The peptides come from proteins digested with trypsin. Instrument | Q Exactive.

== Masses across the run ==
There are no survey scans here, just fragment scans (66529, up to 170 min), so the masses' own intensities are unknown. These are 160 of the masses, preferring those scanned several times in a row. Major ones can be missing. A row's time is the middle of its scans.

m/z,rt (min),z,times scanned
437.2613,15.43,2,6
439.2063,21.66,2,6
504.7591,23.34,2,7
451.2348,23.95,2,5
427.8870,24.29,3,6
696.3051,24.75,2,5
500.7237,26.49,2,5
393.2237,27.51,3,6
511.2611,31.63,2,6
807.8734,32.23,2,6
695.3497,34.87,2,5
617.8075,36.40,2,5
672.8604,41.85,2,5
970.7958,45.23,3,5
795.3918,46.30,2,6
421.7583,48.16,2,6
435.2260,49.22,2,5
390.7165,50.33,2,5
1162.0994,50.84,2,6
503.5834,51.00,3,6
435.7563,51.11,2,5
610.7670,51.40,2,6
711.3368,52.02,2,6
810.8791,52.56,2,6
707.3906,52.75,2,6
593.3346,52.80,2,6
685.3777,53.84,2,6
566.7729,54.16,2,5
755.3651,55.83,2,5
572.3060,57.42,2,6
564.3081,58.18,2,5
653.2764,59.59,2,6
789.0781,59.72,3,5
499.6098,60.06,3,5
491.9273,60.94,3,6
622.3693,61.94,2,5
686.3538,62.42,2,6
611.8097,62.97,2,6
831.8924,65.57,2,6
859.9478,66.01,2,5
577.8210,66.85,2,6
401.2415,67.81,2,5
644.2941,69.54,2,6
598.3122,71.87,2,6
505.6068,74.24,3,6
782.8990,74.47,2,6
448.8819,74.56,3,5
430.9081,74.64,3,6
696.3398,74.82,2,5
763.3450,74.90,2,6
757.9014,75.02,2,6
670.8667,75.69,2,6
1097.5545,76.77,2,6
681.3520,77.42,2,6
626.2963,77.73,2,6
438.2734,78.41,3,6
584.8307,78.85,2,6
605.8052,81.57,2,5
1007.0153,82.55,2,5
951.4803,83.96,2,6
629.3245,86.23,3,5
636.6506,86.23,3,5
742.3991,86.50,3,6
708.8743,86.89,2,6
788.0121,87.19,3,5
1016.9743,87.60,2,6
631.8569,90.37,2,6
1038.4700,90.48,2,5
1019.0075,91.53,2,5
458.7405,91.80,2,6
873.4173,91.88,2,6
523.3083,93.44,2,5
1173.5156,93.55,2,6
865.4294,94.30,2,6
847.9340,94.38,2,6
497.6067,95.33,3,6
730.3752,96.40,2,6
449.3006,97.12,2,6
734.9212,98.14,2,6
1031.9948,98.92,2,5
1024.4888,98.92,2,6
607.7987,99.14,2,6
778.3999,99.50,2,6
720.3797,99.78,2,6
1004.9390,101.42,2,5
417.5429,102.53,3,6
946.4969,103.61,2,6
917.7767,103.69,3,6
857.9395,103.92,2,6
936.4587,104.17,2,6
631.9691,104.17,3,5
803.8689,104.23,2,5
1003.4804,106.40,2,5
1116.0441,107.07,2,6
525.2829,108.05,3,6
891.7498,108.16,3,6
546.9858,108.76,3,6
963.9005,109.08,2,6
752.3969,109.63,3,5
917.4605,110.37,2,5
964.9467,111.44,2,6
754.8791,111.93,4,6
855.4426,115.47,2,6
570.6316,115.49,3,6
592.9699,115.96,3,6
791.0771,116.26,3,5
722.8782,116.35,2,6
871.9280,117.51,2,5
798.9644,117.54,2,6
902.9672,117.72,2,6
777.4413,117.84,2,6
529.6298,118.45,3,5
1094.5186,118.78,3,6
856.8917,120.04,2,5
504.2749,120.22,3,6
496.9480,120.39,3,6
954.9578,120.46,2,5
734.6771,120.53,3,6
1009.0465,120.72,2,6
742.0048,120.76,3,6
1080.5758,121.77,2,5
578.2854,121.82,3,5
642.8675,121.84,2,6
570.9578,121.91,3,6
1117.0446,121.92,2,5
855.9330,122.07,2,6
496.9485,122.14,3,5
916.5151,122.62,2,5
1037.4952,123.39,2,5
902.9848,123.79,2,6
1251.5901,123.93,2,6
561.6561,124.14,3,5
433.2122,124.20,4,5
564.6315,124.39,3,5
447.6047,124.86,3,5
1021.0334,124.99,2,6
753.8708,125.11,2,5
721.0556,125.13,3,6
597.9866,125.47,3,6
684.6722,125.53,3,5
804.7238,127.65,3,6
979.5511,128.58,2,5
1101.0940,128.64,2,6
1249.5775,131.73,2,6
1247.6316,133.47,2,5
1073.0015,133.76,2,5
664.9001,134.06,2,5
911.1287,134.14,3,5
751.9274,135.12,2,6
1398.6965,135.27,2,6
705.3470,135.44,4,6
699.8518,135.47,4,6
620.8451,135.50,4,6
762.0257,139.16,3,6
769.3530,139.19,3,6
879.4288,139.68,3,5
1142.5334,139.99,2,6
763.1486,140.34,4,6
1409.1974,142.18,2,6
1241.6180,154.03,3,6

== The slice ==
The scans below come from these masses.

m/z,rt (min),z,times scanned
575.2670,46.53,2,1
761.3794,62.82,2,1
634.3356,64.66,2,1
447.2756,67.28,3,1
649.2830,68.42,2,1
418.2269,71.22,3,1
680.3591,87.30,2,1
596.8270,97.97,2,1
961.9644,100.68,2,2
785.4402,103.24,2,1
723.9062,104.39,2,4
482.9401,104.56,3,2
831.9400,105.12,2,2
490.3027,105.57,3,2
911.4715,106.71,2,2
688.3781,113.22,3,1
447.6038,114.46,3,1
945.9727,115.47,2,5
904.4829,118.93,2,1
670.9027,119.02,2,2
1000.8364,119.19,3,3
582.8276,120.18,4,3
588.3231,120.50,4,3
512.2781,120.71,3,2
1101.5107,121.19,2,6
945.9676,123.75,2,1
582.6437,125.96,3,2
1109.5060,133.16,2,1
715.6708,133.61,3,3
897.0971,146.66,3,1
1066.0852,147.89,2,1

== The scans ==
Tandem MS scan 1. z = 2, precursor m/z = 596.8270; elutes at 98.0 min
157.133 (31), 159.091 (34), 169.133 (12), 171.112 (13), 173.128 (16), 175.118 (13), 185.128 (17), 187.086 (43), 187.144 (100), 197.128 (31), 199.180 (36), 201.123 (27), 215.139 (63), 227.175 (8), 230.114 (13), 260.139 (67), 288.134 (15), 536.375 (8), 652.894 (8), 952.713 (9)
Fragment annotation: no assignments
Suggested sequence: not identified

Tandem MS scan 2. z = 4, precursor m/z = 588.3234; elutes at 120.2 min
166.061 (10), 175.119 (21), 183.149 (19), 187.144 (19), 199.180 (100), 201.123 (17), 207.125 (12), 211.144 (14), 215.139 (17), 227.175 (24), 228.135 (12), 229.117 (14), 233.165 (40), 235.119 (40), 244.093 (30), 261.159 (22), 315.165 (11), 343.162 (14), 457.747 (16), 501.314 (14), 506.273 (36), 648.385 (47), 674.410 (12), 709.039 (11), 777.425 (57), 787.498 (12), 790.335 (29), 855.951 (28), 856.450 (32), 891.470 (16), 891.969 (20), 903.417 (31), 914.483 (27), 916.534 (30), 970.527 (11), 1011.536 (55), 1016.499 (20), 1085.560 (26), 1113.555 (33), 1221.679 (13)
Fragment annotation: y1 175.119 | internal-IP-CO 183.149 | a2 199.180 | internal-LD-CO 201.123 | internal-PH-CO 207.125 | internal-IP 211.144 | b2 227.175 | internal-AGV 228.135 | internal-LD 229.117 | internal-FL-CO 233.165 | internal-PH 235.119 | internal-DAG 244.093 | internal-FL 261.159 | internal-DAGV 343.162 | y7 2+ 457.747 | y4 501.314 | y8 2+ 506.273 | y5 648.385 | y6 777.425 | y14 2+ 855.951 | y14 2+ iso1 856.450 | y15 2+ 891.470 | y15 2+ iso1 891.969 | y7 914.483 | y8 1011.536 | b10 1016.499 | y10 1221.679
Suggested sequence: LLDAGVAPQEIPLPHEFLVNR with a sodium ion in place of a proton (+21.982 Da); the site is not settled
Assignment confidence: 0.90

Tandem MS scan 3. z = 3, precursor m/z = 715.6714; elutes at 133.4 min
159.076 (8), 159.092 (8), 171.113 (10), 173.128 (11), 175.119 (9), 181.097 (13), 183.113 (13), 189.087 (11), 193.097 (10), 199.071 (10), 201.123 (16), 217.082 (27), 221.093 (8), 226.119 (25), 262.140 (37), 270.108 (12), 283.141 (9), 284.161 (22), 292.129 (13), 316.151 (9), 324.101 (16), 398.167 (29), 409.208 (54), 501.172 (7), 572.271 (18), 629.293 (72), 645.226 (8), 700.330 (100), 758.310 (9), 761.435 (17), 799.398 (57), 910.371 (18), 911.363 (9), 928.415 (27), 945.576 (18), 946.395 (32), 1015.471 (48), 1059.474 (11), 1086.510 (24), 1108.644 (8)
Fragment annotation: internal-AS 159.076 | internal-GL 171.113 | a2 173.128 | b2-H2O 183.113 | internal-ST 189.087 | internal-GY-CO 193.097 | internal-SE-H2O 199.071 | b2 201.123 | internal-SE 217.082 | internal-GY 221.093 | internal-PQ 226.119 | y2 262.140 | internal-PQG 283.141 | b3-H2O 284.161 | internal-AGY 292.129 | internal-SEV 316.151 | internal-PQGD 398.167 | y3 409.208 | y4 572.271 | y5 629.293 | y6 700.330 | y7 799.398 | b10 946.395 | y9 1015.471 | b11 1059.474 | y10 1086.510
Suggested sequence: LSTPQGDCSGLASEVAGYFDK
Assignment confidence: 0.99

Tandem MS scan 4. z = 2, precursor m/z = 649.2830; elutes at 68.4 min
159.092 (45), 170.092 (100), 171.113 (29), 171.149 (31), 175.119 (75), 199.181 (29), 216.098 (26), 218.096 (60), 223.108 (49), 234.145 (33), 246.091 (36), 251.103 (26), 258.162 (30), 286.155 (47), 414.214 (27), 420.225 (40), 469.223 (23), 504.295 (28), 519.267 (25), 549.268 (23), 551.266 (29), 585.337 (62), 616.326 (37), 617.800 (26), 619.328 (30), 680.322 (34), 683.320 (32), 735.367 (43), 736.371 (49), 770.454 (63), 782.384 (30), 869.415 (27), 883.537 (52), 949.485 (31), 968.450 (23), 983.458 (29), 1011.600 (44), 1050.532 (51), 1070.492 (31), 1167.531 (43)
Fragment annotation: y1 175.119 | a2 223.108 | b2 251.103 | y3 469.223 | y4-CH4SO 504.295 | y4-NH3 551.266 | y5 683.320 | y6-CH4SO 782.384 | y7-CH4SO 869.415 | y8-CH4SO 983.458 | y9-CH4SO 1070.492
Suggested sequence: YSNSYDVFM[Oxidation]R
Assignment confidence: 0.90

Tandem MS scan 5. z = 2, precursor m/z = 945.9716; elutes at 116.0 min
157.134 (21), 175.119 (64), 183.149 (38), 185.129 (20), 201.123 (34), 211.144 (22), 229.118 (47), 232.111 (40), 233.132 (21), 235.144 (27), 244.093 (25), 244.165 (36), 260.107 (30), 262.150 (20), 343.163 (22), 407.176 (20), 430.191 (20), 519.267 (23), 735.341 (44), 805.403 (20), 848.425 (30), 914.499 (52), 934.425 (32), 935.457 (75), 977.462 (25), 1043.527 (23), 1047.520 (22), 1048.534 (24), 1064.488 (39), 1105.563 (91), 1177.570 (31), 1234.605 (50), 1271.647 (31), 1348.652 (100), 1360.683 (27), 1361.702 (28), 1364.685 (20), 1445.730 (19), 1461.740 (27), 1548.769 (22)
Fragment annotation: y1 175.119 | a2 201.123 | b2 229.118 | internal-EN 244.093 | y2 262.150 | b3 343.163 | b4 430.191 | y4 519.267 | y6 735.341 | y7 848.425 | y8 935.457 | y9 1048.534 | y10 1105.563 | y11 1234.605 | y12 1348.652 | y13 1461.740 | y14 1548.769
Suggested sequence: VENSLNEGLSLSEAWSR
Assignment confidence: 0.99

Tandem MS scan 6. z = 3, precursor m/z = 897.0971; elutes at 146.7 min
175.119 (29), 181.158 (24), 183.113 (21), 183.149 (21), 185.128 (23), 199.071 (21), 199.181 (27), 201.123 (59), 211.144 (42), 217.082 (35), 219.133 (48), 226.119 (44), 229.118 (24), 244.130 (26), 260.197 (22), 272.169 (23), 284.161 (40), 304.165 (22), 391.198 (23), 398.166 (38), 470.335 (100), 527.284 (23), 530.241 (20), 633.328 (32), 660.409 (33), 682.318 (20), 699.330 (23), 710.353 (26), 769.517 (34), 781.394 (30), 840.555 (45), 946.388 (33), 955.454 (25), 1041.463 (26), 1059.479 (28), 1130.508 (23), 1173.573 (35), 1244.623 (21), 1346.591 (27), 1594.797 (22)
Against scan 3, the neutral mass is about 544.28 Da heavier. Shared peaks include scan 3's b2, b10 and b11. Shifted by that mass: scan 3's y5 to 1173.573 (y11 here), y6 to 1244.623 (y12 here).
Fragment annotation: b2-H2O 183.113 | b2 201.123 | y2 219.133 | b3-H2O 284.161 | internal-FDK 391.198 | internal-PQGD 398.166 | b5 527.284 | b7 699.330 | b10 946.388 | b11-H2O 1041.463 | b11 1059.479 | b12 1130.508 | y11 1173.573 | y12 1244.623 | b14 1346.591
Suggested sequence: LSTPQGDCSGLASEVAGYFDKVSSALS
Assignment confidence: 0.90

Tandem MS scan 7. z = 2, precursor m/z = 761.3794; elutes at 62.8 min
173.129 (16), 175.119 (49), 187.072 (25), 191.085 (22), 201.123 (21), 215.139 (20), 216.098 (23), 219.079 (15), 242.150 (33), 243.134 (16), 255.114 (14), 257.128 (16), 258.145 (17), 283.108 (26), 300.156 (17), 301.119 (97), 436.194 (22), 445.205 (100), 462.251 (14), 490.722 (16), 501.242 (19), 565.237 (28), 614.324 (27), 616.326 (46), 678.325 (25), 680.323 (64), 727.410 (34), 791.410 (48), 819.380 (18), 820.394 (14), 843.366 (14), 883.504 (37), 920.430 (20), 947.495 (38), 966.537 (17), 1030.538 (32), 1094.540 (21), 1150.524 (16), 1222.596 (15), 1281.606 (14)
Fragment annotation: y1 175.119 | b2 187.072 | b3 300.156 | y3 436.194 | y4-CH4SO 501.242 | y4 565.237 | y5-CH4SO 614.324 | y5 678.325 | y6-CH4SO 727.410 | y6 791.410 | y8-CH4SO 883.504 | y8 947.495 | y9-CH4SO 1030.538 | y9 1094.540 | y10 1222.596
Suggested sequence: GELQM[Oxidation]GVLIENM[Oxidation]R
Assignment confidence: 0.99

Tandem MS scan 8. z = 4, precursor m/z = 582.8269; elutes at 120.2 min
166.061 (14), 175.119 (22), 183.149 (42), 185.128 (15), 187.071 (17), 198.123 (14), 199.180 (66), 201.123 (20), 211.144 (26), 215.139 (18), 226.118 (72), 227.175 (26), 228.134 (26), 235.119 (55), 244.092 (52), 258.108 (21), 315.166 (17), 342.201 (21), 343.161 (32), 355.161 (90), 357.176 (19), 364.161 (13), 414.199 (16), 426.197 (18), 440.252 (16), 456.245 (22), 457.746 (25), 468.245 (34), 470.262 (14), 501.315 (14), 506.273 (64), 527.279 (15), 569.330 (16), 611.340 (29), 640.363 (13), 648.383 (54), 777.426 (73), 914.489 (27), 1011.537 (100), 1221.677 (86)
Compared with scan 2, this peptide measures about 21.99 Da lighter. Shared peaks include that scan's y4, y5, y6, y7, y7 2+, y8, y8 2+ and y10.
Fragment annotation: y1 175.119 | internal-IP-CO 183.149 | internal-DA 187.071 | internal-PQ-CO 198.123 | a2 199.180 | internal-IP 211.144 | internal-PQ 226.118 | b2 227.175 | internal-AGV 228.134 | internal-PH 235.119 | internal-DAG 244.092 | internal-QE 258.108 | b3 342.201 | internal-DAGV 343.161 | internal-PQE 355.161 | internal-LDAG 357.176 | internal-PHE 364.161 | internal-APQE 426.197 | y7 2+ 457.746 | internal-PQEI 468.245 | b5 470.262 | y4 501.315 | y8 2+ 506.273 | b6 569.330 | y10 2+ 611.340 | b7 640.363 | y5 648.383 | y6 777.426 | y7 914.489 | y8 1011.537 | y10 1221.677
Suggested sequence: LLDAGVAPQEIPLPHEFLVNR
Assignment confidence: 0.99

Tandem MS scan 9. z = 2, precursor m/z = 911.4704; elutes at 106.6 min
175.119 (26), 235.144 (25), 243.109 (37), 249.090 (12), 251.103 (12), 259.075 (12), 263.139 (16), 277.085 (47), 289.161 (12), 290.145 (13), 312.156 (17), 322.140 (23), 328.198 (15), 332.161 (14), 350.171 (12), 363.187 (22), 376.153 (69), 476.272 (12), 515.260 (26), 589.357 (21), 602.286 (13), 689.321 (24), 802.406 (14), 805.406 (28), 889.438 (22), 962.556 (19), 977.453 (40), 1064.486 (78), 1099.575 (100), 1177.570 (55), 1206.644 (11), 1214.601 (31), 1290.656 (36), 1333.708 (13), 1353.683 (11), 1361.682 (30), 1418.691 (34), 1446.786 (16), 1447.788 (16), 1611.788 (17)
Fragment annotation: a2 249.090 | b2-H2O 259.075 | b2 277.085 | b3-CH4SO 312.156 | y3 363.187 | b3 376.153 | y4 476.272 | y5 589.357 | y8 962.556 | y11 1333.708 | y12 1446.786 | y12 iso1 1447.788
Suggested sequence: M[Oxidation]EVLQENPYILITDK
Assignment confidence: 0.99

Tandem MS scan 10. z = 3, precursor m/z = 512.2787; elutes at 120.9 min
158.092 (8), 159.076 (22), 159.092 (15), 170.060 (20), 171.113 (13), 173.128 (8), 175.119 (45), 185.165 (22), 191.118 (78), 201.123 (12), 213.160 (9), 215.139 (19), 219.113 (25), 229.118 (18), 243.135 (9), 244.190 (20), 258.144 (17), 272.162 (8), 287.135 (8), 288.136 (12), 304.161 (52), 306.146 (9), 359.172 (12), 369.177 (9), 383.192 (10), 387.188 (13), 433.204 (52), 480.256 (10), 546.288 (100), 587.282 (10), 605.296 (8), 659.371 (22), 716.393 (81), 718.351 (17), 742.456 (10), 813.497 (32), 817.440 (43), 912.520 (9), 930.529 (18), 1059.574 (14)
Fragment annotation: y1-NH3 158.092 | internal-SA 159.076 | internal-AV 171.113 | y1 175.119 | a2 191.118 | internal-VE-CO 201.123 | internal-LT 215.139 | b2 219.113 | internal-VE 229.118 | internal-EL 243.135 | internal-SAV 258.144 | internal-LTG 272.162 | y2-NH3 287.135 | b3-H2O 288.136 | y2 304.161 | b3 306.146 | b4-H2O 359.172 | internal-SAVE 387.188 | y3 433.204 | y4 546.288 | b6-H2O 587.282 | b6 605.296 | y5 659.371 | y6 716.393 | y7 817.440 | y8-H2O 912.520 | y8 930.529 | y9 1059.574
Suggested sequence: AFSAVELTGIIEER
Assignment confidence: 0.99

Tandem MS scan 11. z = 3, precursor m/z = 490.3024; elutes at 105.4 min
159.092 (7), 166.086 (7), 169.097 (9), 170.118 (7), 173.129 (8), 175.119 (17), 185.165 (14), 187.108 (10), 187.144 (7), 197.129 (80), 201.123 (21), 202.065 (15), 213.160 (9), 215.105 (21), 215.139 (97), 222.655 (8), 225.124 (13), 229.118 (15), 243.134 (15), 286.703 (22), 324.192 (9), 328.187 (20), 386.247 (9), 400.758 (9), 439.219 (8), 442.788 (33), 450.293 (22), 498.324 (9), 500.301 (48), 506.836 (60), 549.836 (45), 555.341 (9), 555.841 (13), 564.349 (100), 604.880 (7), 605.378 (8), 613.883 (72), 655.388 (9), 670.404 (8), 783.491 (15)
Fragment annotation: internal-IV-CO 185.165 | internal-VD-CO 187.108 | internal-DL-CO 201.123 | internal-IV 213.160 | internal-VD 215.105 | a2 215.139 | b2-H2O 225.124 | internal-DL 229.118 | b2 243.134 | y4 2+ 286.703 | b3-H2O 324.192 | internal-IVD 328.187 | y6 2+ 400.758 | b4-H2O 439.219 | y7 2+ 450.293 | y8-NH3 2+ 498.324 | y8 2+ 506.836 | y9-H2O 2+ 555.341 | y9-NH3 2+ 555.841 | y9 2+ 564.349 | y10-H2O 2+ 604.880 | y10-H2O 2+ iso1 605.378 | y10 2+ 613.883 | y5-NH3 670.404 | y6-NH3 783.491
Suggested sequence: EIVDLVLDRIRK
Assignment confidence: 0.99

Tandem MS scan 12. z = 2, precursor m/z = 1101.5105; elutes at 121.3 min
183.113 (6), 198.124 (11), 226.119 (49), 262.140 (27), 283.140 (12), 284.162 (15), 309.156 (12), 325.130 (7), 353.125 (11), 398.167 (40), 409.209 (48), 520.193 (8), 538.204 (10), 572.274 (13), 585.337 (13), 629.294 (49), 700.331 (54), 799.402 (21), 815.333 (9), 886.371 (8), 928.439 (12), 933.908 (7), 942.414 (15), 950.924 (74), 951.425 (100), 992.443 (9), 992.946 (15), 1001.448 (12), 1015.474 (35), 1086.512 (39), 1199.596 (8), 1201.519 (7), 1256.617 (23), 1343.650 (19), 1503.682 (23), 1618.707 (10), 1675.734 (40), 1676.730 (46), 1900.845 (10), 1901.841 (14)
Compared with scan 3, the neutral mass is about 57.01 Da heavier. The peaks in common include that scan's y2, y3, y4, y5, y6, y7, y9 and y10.
Fragment annotation: b2-H2O 183.113 | internal-PQ-CO 198.124 | internal-PQ 226.119 | y2 262.140 | internal-PQG 283.140 | b3-H2O 284.162 | internal-PQGD 398.167 | y3 409.209 | y4 572.274 | y5 629.294 | y6 700.331 | y7 799.402 | y8 928.439 | y18-NH3 2+ 942.414 | y18 2+ 950.924 | y18 2+ iso1 951.425 | y19-H2O 2+ 992.443 | y19-H2O 2+ iso1 992.946 | y19 2+ 1001.448 | y9 1015.474 | y10 1086.512 | y11 1199.596 | y12 1256.617 | y13 1343.650 | y14 1503.682 | y15 1618.707 | y16 1675.734 | y16 iso1 1676.730 | y18 1900.845 | y18 iso1 1901.841
Suggested sequence: LSTPQGDC[Carbamidomethyl]SGLASEVAGYFDK
Assignment confidence: 0.99

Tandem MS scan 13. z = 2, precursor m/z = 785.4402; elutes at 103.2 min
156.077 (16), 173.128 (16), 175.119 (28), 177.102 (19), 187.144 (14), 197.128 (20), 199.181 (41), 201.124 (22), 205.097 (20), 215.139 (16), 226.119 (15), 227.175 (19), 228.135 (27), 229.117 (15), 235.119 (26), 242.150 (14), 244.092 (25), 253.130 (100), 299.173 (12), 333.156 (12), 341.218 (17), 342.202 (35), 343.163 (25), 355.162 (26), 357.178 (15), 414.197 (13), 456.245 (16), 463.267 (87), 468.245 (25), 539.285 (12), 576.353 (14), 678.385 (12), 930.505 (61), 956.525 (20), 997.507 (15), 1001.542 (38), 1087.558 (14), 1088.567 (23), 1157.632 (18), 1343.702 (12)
Relative to scan 8, the neutral mass is about 758.41 Da lighter. Recurring here: that scan's b2 and b3. Moved by the same mass: that scan's y7 to 156.077 (y1 here), y8 to 253.130 (y2 here), y10 to 463.267 (y4 here).
Fragment annotation: y1 156.077 | a2 199.181 | internal-LD-CO 201.124 | internal-PQ 226.119 | b2 227.175 | internal-AGV 228.135 | internal-LD 229.117 | y2-H2O 235.119 | internal-DAG 244.092 | y2 253.130 | internal-AGVA 299.173 | b3 342.202 | internal-DAGV 343.163 | internal-PQE 355.162 | internal-LDAG 357.178 | y4 463.267 | internal-PQEI 468.245 | y5 576.353 | internal-PQEIPL 678.385 | y8 930.505 | y9 1001.542 | y11 1157.632 | y13 1343.702
Suggested sequence: LLDAGVAPQEIPLPH
Assignment confidence: 0.99

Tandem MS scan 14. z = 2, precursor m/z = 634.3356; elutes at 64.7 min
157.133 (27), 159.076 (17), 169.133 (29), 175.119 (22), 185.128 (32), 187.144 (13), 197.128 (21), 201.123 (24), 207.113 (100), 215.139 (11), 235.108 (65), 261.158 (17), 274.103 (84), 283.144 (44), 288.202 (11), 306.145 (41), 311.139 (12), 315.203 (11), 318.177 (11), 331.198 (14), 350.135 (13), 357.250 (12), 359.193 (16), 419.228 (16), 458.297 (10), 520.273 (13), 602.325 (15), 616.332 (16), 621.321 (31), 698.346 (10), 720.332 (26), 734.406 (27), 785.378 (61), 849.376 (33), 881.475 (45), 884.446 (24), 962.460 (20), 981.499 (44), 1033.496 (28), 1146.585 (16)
Fragment annotation: b2 159.076 | y2 261.158 | b3 274.103 | y3 318.177 | y7-NH3 2+ 359.193 | y4 419.228 | y5 520.273 | y6 621.321 | y7 734.406 | y8 881.475
Suggested sequence: SADIFITTTGNK
Assignment confidence: 0.99

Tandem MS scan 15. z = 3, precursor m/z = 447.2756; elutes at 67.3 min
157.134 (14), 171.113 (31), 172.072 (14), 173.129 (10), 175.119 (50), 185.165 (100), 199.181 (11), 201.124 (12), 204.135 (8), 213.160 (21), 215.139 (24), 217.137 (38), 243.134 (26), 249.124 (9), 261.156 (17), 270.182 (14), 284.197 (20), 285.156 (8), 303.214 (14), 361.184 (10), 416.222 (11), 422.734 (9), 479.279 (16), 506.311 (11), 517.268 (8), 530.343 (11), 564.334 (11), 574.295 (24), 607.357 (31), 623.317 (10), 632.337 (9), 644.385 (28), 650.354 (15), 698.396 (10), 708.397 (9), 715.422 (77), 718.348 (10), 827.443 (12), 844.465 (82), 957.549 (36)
Fragment annotation: internal-IG 171.113 | y1 175.119 | a2 185.165 | b2 213.160 | internal-LE-CO 215.139 | internal-LE 243.134 | b3 270.182 | internal-IGL 284.197 | y2 303.214 | y7 2+ 422.734 | y8 2+ 479.279 | y4 530.343 | y10 2+ 564.334 | y5 644.385 | y6-NH3 698.396 | y6 715.422 | y7-NH3 827.443 | y7 844.465 | y8 957.549
Suggested sequence: VIGLLEANNIKR
Assignment confidence: 0.99

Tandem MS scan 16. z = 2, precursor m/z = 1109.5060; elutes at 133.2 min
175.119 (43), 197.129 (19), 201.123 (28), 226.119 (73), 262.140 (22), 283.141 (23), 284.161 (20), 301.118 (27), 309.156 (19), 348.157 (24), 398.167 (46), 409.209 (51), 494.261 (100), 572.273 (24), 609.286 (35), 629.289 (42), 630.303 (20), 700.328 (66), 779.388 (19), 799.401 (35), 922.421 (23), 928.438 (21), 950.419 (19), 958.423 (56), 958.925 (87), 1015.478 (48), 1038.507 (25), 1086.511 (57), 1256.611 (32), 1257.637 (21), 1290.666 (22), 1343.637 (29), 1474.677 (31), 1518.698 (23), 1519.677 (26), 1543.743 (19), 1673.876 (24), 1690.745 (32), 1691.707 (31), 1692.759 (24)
Fragment annotation: b2 201.123 | y2 262.140 | b3-H2O 284.161 | y3 409.209 | y4 572.273 | y5 629.289 | y6 700.328 | y7 799.401 | y8 928.438 | y18-NH3 2+ 950.419 | y18 2+ 958.925 | y9 1015.478 | y10 1086.511 | y12 1256.611 | y13 1343.637 | b15 1518.698
Suggested sequence: LSTP[Oxidation]QGDC[Carbamidomethyl]SGLASEVAGYFDK
Assignment confidence: 0.45
Could also be: anything else (0.55)

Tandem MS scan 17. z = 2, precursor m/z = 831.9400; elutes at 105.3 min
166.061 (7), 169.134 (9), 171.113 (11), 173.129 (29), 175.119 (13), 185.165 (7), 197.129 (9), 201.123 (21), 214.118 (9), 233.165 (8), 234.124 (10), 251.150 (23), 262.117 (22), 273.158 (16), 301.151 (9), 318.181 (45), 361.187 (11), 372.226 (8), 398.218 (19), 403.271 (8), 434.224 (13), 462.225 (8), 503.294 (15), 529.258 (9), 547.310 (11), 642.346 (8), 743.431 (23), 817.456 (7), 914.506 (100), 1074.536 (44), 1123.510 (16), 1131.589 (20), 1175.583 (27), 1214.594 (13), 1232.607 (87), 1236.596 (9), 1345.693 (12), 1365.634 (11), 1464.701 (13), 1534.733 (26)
Fragment annotation: b2 171.113 | y1 175.119 | b3 318.181 | y5 503.294 | y10-NH3 2+ 529.258 | y8 817.456 | y9 914.506 | y10 1074.536 | y11 1175.583 | y12-H2O 1214.594 | y12 1232.607 | y13 1345.693
Suggested sequence: LGFLGTC[Carbamidomethyl]PSNLGTGLR
Assignment confidence: 0.99

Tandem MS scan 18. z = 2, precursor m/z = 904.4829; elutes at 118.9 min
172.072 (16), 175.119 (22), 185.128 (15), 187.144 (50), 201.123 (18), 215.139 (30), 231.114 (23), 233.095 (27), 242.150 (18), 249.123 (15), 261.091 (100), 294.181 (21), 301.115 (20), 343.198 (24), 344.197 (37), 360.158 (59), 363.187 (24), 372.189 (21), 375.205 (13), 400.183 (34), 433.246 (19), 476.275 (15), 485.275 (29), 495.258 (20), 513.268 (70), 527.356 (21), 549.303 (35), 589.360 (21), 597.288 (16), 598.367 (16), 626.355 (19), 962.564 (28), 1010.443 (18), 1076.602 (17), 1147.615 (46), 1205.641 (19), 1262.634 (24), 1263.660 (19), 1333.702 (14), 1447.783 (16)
Fragment annotation: a2 233.095 | b2 261.091 | b3 360.158 | y3 363.187 | y4 476.275 | y5 589.360 | y8 962.564 | y9 1076.602 | y10 1205.641 | y11 1333.702
Suggested sequence: MEVLQENPYILITDK isolated at M+2
Assignment confidence: 0.99

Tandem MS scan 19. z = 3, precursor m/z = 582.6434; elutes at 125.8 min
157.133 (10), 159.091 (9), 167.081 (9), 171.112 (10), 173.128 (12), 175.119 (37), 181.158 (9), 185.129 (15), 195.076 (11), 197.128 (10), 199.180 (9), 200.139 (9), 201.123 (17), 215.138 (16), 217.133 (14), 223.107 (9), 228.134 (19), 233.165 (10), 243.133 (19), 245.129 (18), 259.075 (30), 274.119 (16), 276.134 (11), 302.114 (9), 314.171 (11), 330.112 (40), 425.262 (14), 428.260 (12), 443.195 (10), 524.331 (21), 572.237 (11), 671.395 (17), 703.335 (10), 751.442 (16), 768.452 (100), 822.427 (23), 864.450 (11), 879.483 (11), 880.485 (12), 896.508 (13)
Fragment annotation: internal-AL-CO 157.133 | y1 175.119 | internal-AL 185.129 | internal-LE-CO 215.138 | internal-PF-CO 217.133 | internal-LE 243.133 | internal-PF 245.129 | b2-H2O 259.075 | internal-FQ 276.134 | internal-ALE 314.171 | b3-H2O 330.112 | y3 425.262 | b4-H2O 443.195 | y4 524.331 | b5-H2O 572.237 | y5 671.395 | b6 703.335 | y6 768.452 | y7-NH3 879.483 | y7-NH3 iso1 880.485 | y7 896.508
Suggested sequence: EM[Oxidation]ALELFQPFVIHR
Assignment confidence: 0.99

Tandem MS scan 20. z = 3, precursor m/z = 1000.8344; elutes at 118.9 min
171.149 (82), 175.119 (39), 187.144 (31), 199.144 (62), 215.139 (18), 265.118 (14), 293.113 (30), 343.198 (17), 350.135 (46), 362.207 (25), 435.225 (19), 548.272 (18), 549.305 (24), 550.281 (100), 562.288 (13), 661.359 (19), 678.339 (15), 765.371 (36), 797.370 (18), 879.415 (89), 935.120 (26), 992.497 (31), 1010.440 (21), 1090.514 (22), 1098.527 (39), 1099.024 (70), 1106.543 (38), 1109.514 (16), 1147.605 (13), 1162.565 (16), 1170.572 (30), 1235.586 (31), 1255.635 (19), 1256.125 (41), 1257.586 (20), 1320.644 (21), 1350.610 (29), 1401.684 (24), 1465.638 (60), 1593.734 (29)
Fragment annotation: no assignments
Suggested sequence: no confident match

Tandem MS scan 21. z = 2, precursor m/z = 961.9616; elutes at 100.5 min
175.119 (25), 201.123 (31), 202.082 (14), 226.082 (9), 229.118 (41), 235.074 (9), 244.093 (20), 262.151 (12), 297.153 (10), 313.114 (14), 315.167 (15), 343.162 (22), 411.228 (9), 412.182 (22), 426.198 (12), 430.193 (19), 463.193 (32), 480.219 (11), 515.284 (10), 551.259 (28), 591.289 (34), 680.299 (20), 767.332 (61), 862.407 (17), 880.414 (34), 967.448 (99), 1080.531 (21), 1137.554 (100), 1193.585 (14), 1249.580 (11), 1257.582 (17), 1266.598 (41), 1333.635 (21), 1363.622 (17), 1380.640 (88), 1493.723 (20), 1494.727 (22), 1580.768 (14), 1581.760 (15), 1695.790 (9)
Against scan 5, this peptide measures about 31.98 Da heavier. Recurring here: scan 5's b2, b3, b4, y1 and y2. Shifted by that mass: that scan's y4 to 551.259, y6 to 767.332, y7 to 880.414, y8 to 967.448, y9 to 1080.531.
Fragment annotation: y1 175.119 | a2 201.123 | internal-NS 202.082 | internal-EN-H2O 226.082 | b2 229.118 | internal-EN 244.093 | y2 262.151 | a3 315.167 | b3 343.162 | b4-H2O 412.182 | b4 430.193 | y3-NH3 463.193 | y3 480.219 | y4 551.259 | y5 680.299 | y6 767.332 | y7-H2O 862.407 | y7 880.414 | y8 967.448 | y9 1080.531 | y10 1137.554 | y11-NH3 1249.580 | y11 1266.598 | y12-NH3 1363.622 | y12 1380.640 | y13 1493.723 | y13 iso1 1494.727 | y14 1580.768 | y14 iso1 1581.760
Suggested sequence: VENSLNEGLSLSEAW[Dioxidation]SR
Assignment confidence: 0.90

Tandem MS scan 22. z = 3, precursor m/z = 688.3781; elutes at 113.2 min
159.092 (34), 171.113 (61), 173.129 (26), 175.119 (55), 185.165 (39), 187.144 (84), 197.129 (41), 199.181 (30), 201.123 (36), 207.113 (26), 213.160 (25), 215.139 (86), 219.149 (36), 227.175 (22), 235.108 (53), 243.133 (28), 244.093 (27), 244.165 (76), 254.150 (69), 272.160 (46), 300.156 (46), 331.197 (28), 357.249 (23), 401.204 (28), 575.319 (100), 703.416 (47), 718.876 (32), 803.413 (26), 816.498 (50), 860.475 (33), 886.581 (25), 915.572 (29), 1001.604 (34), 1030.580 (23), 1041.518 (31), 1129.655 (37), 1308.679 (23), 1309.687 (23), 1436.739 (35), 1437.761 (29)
Fragment annotation: internal-GL 171.113 | internal-VI-CO 185.165 | a2 187.144 | b2-H2O 197.129 | internal-FS-CO 207.113 | internal-VI 213.160 | b2 215.139 | internal-FS 235.108 | internal-LE 243.133 | internal-GAD 244.093 | y2 244.165 | b3-H2O 254.150 | b3 272.160 | internal-GLE 300.156 | y3 331.197 | internal-TGLE 401.204 | y5 575.319 | y6 703.416 | y13 2+ 718.876 | y7 816.498 | y8 915.572 | y11 1308.679 | y11 iso1 1309.687 | y13 1436.739
Suggested sequence: ITGLELGADDYVIKPFSPK
Assignment confidence: 0.99

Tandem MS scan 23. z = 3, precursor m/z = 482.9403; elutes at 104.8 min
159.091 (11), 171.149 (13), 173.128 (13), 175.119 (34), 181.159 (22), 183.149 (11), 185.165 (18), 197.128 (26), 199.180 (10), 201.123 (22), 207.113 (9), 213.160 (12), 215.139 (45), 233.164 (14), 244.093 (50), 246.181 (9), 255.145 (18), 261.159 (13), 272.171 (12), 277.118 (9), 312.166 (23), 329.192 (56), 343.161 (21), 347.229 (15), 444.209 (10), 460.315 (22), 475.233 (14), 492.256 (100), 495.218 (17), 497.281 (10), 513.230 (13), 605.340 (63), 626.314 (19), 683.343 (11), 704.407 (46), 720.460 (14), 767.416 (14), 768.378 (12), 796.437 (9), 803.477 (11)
Fragment annotation: internal-VT-CO 173.128 | y1 175.119 | internal-IV-CO 185.165 | internal-VT 201.123 | internal-IV 213.160 | b2 244.093 | y2-NH3 255.145 | y2 272.171 | y3-NH3 312.166 | y3 329.192 | b3 343.161 | b4 444.209 | y4-NH3 475.233 | y4 492.256 | b5-H2O 513.230 | y5 605.340 | b6-H2O 626.314 | y6 704.407 | y7 803.477
Suggested sequence: DQVTSIVVLYGPR
Assignment confidence: 0.99

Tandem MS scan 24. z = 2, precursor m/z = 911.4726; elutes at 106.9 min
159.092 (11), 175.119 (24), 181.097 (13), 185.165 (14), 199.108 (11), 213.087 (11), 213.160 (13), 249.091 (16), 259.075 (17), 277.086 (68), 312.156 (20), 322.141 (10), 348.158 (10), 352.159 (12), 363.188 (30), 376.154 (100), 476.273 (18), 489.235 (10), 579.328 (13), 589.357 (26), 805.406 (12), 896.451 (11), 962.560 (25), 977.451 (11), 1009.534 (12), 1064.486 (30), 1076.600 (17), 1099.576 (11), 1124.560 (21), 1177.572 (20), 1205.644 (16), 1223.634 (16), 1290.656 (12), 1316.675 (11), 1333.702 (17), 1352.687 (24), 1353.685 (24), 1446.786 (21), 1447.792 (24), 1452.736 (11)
The same precursor as scan 9 and at about the same time. Shared peaks include scan 9's b2, b3, y3, y4, y5, y8, y11 and y12.
Fragment annotation: internal-VL-CO 185.165 | b2-CH4SO 213.087 | internal-VL 213.160 | a2 249.091 | b2-H2O 259.075 | b2 277.086 | b3-CH4SO 312.156 | a3 348.158 | y3 363.188 | b3 376.154 | y4 476.273 | b4 489.235 | y5 589.357 | y8 962.560 | y9 1076.600 | y10 1205.644 | y11-NH3 1316.675 | y11 1333.702 | y12 1446.786 | y12 iso1 1447.792
Suggested sequence: M[Oxidation]EVLQENPYILITDK
Assignment confidence: 0.99

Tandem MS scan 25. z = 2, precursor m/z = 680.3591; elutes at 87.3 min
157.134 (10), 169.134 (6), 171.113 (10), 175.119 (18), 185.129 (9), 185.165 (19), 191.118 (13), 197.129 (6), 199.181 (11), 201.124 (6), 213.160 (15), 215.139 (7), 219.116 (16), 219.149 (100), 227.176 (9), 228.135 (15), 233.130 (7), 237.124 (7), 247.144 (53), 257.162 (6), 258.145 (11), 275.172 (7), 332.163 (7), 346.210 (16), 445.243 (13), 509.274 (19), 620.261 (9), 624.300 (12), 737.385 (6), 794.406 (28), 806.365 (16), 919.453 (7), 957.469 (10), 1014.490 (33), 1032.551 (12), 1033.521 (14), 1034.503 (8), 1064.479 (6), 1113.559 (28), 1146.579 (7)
Fragment annotation: internal-GL 171.113 | a2 219.149 | b2 247.144 | y2-H2O 257.162 | y2-NH3 258.145 | y2 275.172 | b3 346.210 | y4 509.274 | y5 624.300 | y6 737.385 | y7 794.406 | y8 957.469 | b9 1014.490 | y10 1113.559
Suggested sequence: FVVGYGLDYAQK
Assignment confidence: 0.99

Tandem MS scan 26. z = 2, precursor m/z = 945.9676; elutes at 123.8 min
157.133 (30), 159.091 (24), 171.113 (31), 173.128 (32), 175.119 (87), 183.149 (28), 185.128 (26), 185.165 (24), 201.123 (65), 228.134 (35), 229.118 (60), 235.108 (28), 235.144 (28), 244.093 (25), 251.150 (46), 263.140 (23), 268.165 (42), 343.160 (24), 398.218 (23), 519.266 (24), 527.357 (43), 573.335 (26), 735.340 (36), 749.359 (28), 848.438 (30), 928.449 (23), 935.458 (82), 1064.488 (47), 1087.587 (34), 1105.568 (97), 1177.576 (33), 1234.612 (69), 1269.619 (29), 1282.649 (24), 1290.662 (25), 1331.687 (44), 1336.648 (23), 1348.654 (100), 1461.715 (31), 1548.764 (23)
Same precursor as scan 5, but 8 min later. The peaks in common include that scan's y6, y7, y8, y10, y11, y12, y13 and y14.
Fragment annotation: immonium W 159.091 | internal-GL 171.113 | y1 175.119 | a2 201.123 | internal-LN 228.134 | b2 229.118 | internal-EN 244.093 | b3 343.160 | y4 519.266 | y6 735.340 | y7 848.438 | y8 935.458 | y10 1105.568 | y11 1234.612 | y12 1348.654 | y13 1461.715 | y14 1548.764
Suggested sequence: VENSLNEGLSLSEAWSR
Assignment confidence: 0.99

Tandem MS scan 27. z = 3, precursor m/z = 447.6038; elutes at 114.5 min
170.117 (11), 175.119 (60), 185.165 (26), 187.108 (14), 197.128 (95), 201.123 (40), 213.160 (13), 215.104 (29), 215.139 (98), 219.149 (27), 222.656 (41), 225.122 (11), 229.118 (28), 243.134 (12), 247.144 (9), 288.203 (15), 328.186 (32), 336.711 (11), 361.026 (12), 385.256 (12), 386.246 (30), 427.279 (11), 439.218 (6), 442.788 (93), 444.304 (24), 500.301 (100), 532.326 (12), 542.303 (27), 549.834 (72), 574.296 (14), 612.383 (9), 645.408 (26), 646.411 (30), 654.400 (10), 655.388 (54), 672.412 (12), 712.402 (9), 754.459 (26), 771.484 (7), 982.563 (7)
Compared with scan 11, this peptide measures about 128.10 Da lighter. The peaks in common include that scan's b2. Moved by the same mass, divided by the ion's charge: scan 11's y4 2+ to 222.656 (y3 2+ here), y6 2+ to 336.711 (y5 2+ here), y7 2+ to 386.246 (y6 2+ here), y8 2+ to 442.788 (y7 2+ here), y9 2+ to 500.301 (y8 2+ here).
Fragment annotation: y1 175.119 | internal-IV-CO 185.165 | internal-VD-CO 187.108 | internal-DL-CO 201.123 | internal-IV 213.160 | internal-VD 215.104 | a2 215.139 | y3 2+ 222.656 | b2-H2O 225.122 | internal-DL 229.118 | b2 243.134 | y2 288.203 | internal-IVD 328.186 | y5 2+ 336.711 | y6 2+ 386.246 | y3-NH3 427.279 | b4-H2O 439.218 | y7 2+ 442.788 | y3 444.304 | y8 2+ 500.301 | y4-NH3 542.303 | y9 2+ 549.834 | y5-H2O 654.400 | y5-NH3 655.388 | y5 672.412 | y6-NH3 754.459 | y6 771.484 | y8-NH3 982.563
Suggested sequence: EIVDLVLDRIR
Assignment confidence: 0.99

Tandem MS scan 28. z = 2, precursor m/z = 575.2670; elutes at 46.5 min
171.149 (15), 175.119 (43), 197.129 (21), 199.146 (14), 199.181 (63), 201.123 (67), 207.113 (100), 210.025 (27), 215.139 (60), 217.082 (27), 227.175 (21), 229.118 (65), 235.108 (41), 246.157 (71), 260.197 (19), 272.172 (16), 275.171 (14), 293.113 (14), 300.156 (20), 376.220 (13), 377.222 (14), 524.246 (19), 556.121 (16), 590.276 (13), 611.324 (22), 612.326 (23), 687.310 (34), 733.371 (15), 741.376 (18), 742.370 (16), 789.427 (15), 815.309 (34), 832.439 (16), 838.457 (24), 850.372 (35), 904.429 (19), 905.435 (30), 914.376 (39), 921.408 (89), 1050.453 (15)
Fragment annotation: y1 175.119 | a2 201.123 | b2 229.118 | y2 246.157 | b3 300.156 | y4 524.246 | y5 687.310 | y6 850.372 | y7 921.408 | y8 1050.453
Suggested sequence: VEAYYYDAR
Assignment confidence: 0.99

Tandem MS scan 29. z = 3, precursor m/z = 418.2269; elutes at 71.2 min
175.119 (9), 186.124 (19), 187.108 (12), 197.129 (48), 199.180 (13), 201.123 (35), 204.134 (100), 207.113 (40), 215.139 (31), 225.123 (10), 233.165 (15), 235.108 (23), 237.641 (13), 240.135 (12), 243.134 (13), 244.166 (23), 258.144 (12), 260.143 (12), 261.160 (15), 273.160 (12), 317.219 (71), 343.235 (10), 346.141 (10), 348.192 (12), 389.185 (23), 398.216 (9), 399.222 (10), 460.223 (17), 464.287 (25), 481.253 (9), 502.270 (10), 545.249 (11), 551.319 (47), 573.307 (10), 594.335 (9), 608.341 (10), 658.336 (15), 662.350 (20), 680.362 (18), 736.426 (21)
Fragment annotation: y2-H2O 186.124 | y2-NH3 187.108 | y2 204.134 | internal-SF-CO 207.113 | internal-EI-CO 215.139 | internal-EI-H2O 225.123 | internal-FL-CO 233.165 | internal-SF 235.108 | internal-KE-H2O 240.135 | internal-EI 243.134 | internal-KE 258.144 | b2 260.143 | internal-FL 261.160 | y3 317.219 | internal-SFL 348.192 | b3 389.185 | y4 464.287 | b4 502.270 | y5 551.319 | b5 573.307 | y6-H2O 662.350 | y6 680.362
Suggested sequence: MKEIAESFLGK
Assignment confidence: 0.99

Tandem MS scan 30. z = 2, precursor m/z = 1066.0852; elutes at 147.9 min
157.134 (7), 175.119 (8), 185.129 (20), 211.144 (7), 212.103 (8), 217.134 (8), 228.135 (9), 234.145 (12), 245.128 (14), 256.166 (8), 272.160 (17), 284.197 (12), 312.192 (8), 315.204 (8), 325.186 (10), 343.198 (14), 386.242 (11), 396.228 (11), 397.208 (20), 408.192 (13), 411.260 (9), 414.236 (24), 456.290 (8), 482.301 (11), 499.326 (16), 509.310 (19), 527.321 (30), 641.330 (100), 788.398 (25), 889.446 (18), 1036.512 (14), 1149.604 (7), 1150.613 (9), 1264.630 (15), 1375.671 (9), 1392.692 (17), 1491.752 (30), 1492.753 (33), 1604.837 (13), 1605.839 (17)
Fragment annotation: a2 157.134 | b2 185.129 | internal-FP-CO 217.134 | internal-VQ 228.135 | y2 234.145 | internal-FP 245.128 | b3 256.166 | internal-TGL 272.160 | internal-GLI 284.197 | internal-ATGL 343.198 | a5 386.242 | b5-H2O 396.228 | y3 397.208 | internal-PFY 408.192 | b5 414.236 | a6 499.326 | b6-H2O 509.310 | b6 527.321 | y5 641.330 | y6 788.398 | y7 889.446 | y8 1036.512 | y9 1149.604 | y9 iso1 1150.613 | y10 1264.630 | y11-NH3 1375.671 | y11 1392.692 | y12 1491.752 | y12 iso1 1492.753 | y13 1604.837 | y13 iso1 1605.839
Suggested sequence: LAATGLIVQDLFTFPFYSK
Assignment confidence: 0.99

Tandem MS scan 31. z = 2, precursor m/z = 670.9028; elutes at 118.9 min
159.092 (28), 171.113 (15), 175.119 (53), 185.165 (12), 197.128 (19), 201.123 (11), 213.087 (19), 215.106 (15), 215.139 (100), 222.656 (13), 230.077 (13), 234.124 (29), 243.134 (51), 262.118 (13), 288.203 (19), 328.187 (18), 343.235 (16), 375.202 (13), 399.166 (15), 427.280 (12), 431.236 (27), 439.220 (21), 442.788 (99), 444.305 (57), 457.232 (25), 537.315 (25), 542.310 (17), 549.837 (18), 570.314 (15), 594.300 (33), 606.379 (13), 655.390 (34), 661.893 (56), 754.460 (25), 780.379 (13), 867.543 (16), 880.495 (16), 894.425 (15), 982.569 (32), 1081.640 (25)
The same neutral mass as scan 27, in a different charge state, but 4 min later. The peaks in common include scan 27's b2, y1, y2, y3, y7 2+ and y9 2+.
Fragment annotation: y1 175.119 | a2 215.139 | b2 243.134 | y2 288.203 | internal-IVD 328.187 | y3-NH3 427.280 | b4-H2O 439.220 | y7 2+ 442.788 | y3 444.305 | b4 457.232 | y4-NH3 542.310 | y9 2+ 549.837 | b5 570.314 | y10 2+ 606.379 | y5-NH3 655.390 | p-H2O 2+ 661.893 | y6-NH3 754.460 | y7-NH3 867.543 | y8-NH3 982.569 | y9-NH3 1081.640
Suggested sequence: EIVDLVLDRIR
Assignment confidence: 0.99

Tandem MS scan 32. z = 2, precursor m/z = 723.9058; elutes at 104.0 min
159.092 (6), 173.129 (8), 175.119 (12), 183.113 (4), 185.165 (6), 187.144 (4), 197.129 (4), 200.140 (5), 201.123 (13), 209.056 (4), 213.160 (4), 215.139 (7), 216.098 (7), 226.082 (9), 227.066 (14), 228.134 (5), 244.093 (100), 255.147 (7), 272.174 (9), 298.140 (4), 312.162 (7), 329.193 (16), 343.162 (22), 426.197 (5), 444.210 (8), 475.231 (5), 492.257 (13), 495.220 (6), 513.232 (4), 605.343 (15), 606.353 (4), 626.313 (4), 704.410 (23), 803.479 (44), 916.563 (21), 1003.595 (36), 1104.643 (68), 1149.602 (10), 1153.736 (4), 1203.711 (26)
The same neutral mass as scan 23, at another charge. The peaks in common include that scan's b4, y1, y2, y3, y4, y5, y6 and y7.
Fragment annotation: internal-VT-CO 173.129 | y1 175.119 | internal-VT-H2O 183.113 | internal-IV-CO 185.165 | internal-QV-CO 200.140 | internal-VT 201.123 | internal-IV 213.160 | a2 216.098 | b2-H2O 226.082 | b2-NH3 227.066 | internal-QV 228.134 | b2 244.093 | y2-NH3 255.147 | y2 272.174 | y3 329.193 | b3 343.162 | b4-H2O 426.197 | b4 444.210 | y4-NH3 475.231 | y4 492.257 | b5-H2O 513.232 | y5 605.343 | b6-H2O 626.313 | y6 704.410 | y7 803.479 | y8 916.563 | y9 1003.595 | y10 1104.643 | y11 1203.711
Suggested sequence: DQVTSIVVLYGPR
Assignment confidence: 0.99

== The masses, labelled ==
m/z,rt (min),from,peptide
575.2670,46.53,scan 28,VEAYYYDAR
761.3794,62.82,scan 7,GELQM[Oxidation]GVLIENM[Oxidation]R
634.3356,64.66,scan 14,SADIFITTTGNK
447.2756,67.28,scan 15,VIGLLEANNIKR
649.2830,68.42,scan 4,YSNSYDVFM[Oxidation]R
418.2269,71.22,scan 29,MKEIAESFLGK
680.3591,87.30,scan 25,FVVGYGLDYAQK
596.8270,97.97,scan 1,no label
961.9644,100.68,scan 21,VENSLNEGLSLSEAW[Dioxidation]SR
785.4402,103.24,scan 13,LLDAGVAPQEIPLPH
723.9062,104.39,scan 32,DQVTSIVVLYGPR
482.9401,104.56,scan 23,DQVTSIVVLYGPR
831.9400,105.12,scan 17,LGFLGTC[Carbamidomethyl]PSNLGTGLR
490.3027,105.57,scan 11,EIVDLVLDRIRK
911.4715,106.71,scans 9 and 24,M[Oxidation]EVLQENPYILITDK
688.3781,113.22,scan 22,ITGLELGADDYVIKPFSPK
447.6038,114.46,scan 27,EIVDLVLDRIR
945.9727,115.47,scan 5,VENSLNEGLSLSEAWSR
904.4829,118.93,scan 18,MEVLQENPYILITDK isolated at M+2
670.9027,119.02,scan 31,EIVDLVLDRIR
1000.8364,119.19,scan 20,no label
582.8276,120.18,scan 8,LLDAGVAPQEIPLPHEFLVNR
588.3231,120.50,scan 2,LLDAGVAPQEIPLPHEFLVNR + a sodium ion in place of a proton (+21.982 Da) (site open)
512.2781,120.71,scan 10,AFSAVELTGIIEER
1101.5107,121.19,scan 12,LSTPQGDC[Carbamidomethyl]SGLASEVAGYFDK
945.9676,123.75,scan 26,VENSLNEGLSLSEAWSR
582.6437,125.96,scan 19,EM[Oxidation]ALELFQPFVIHR
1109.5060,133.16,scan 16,LSTP[Oxidation]QGDC[Carbamidomethyl]SGLASEVAGYFDK (only a guess)
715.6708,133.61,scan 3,LSTPQGDCSGLASEVAGYFDK
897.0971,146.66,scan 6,LSTPQGDCSGLASEVAGYFDKVSSALS
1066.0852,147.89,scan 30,LAATGLIVQDLFTFPFYSK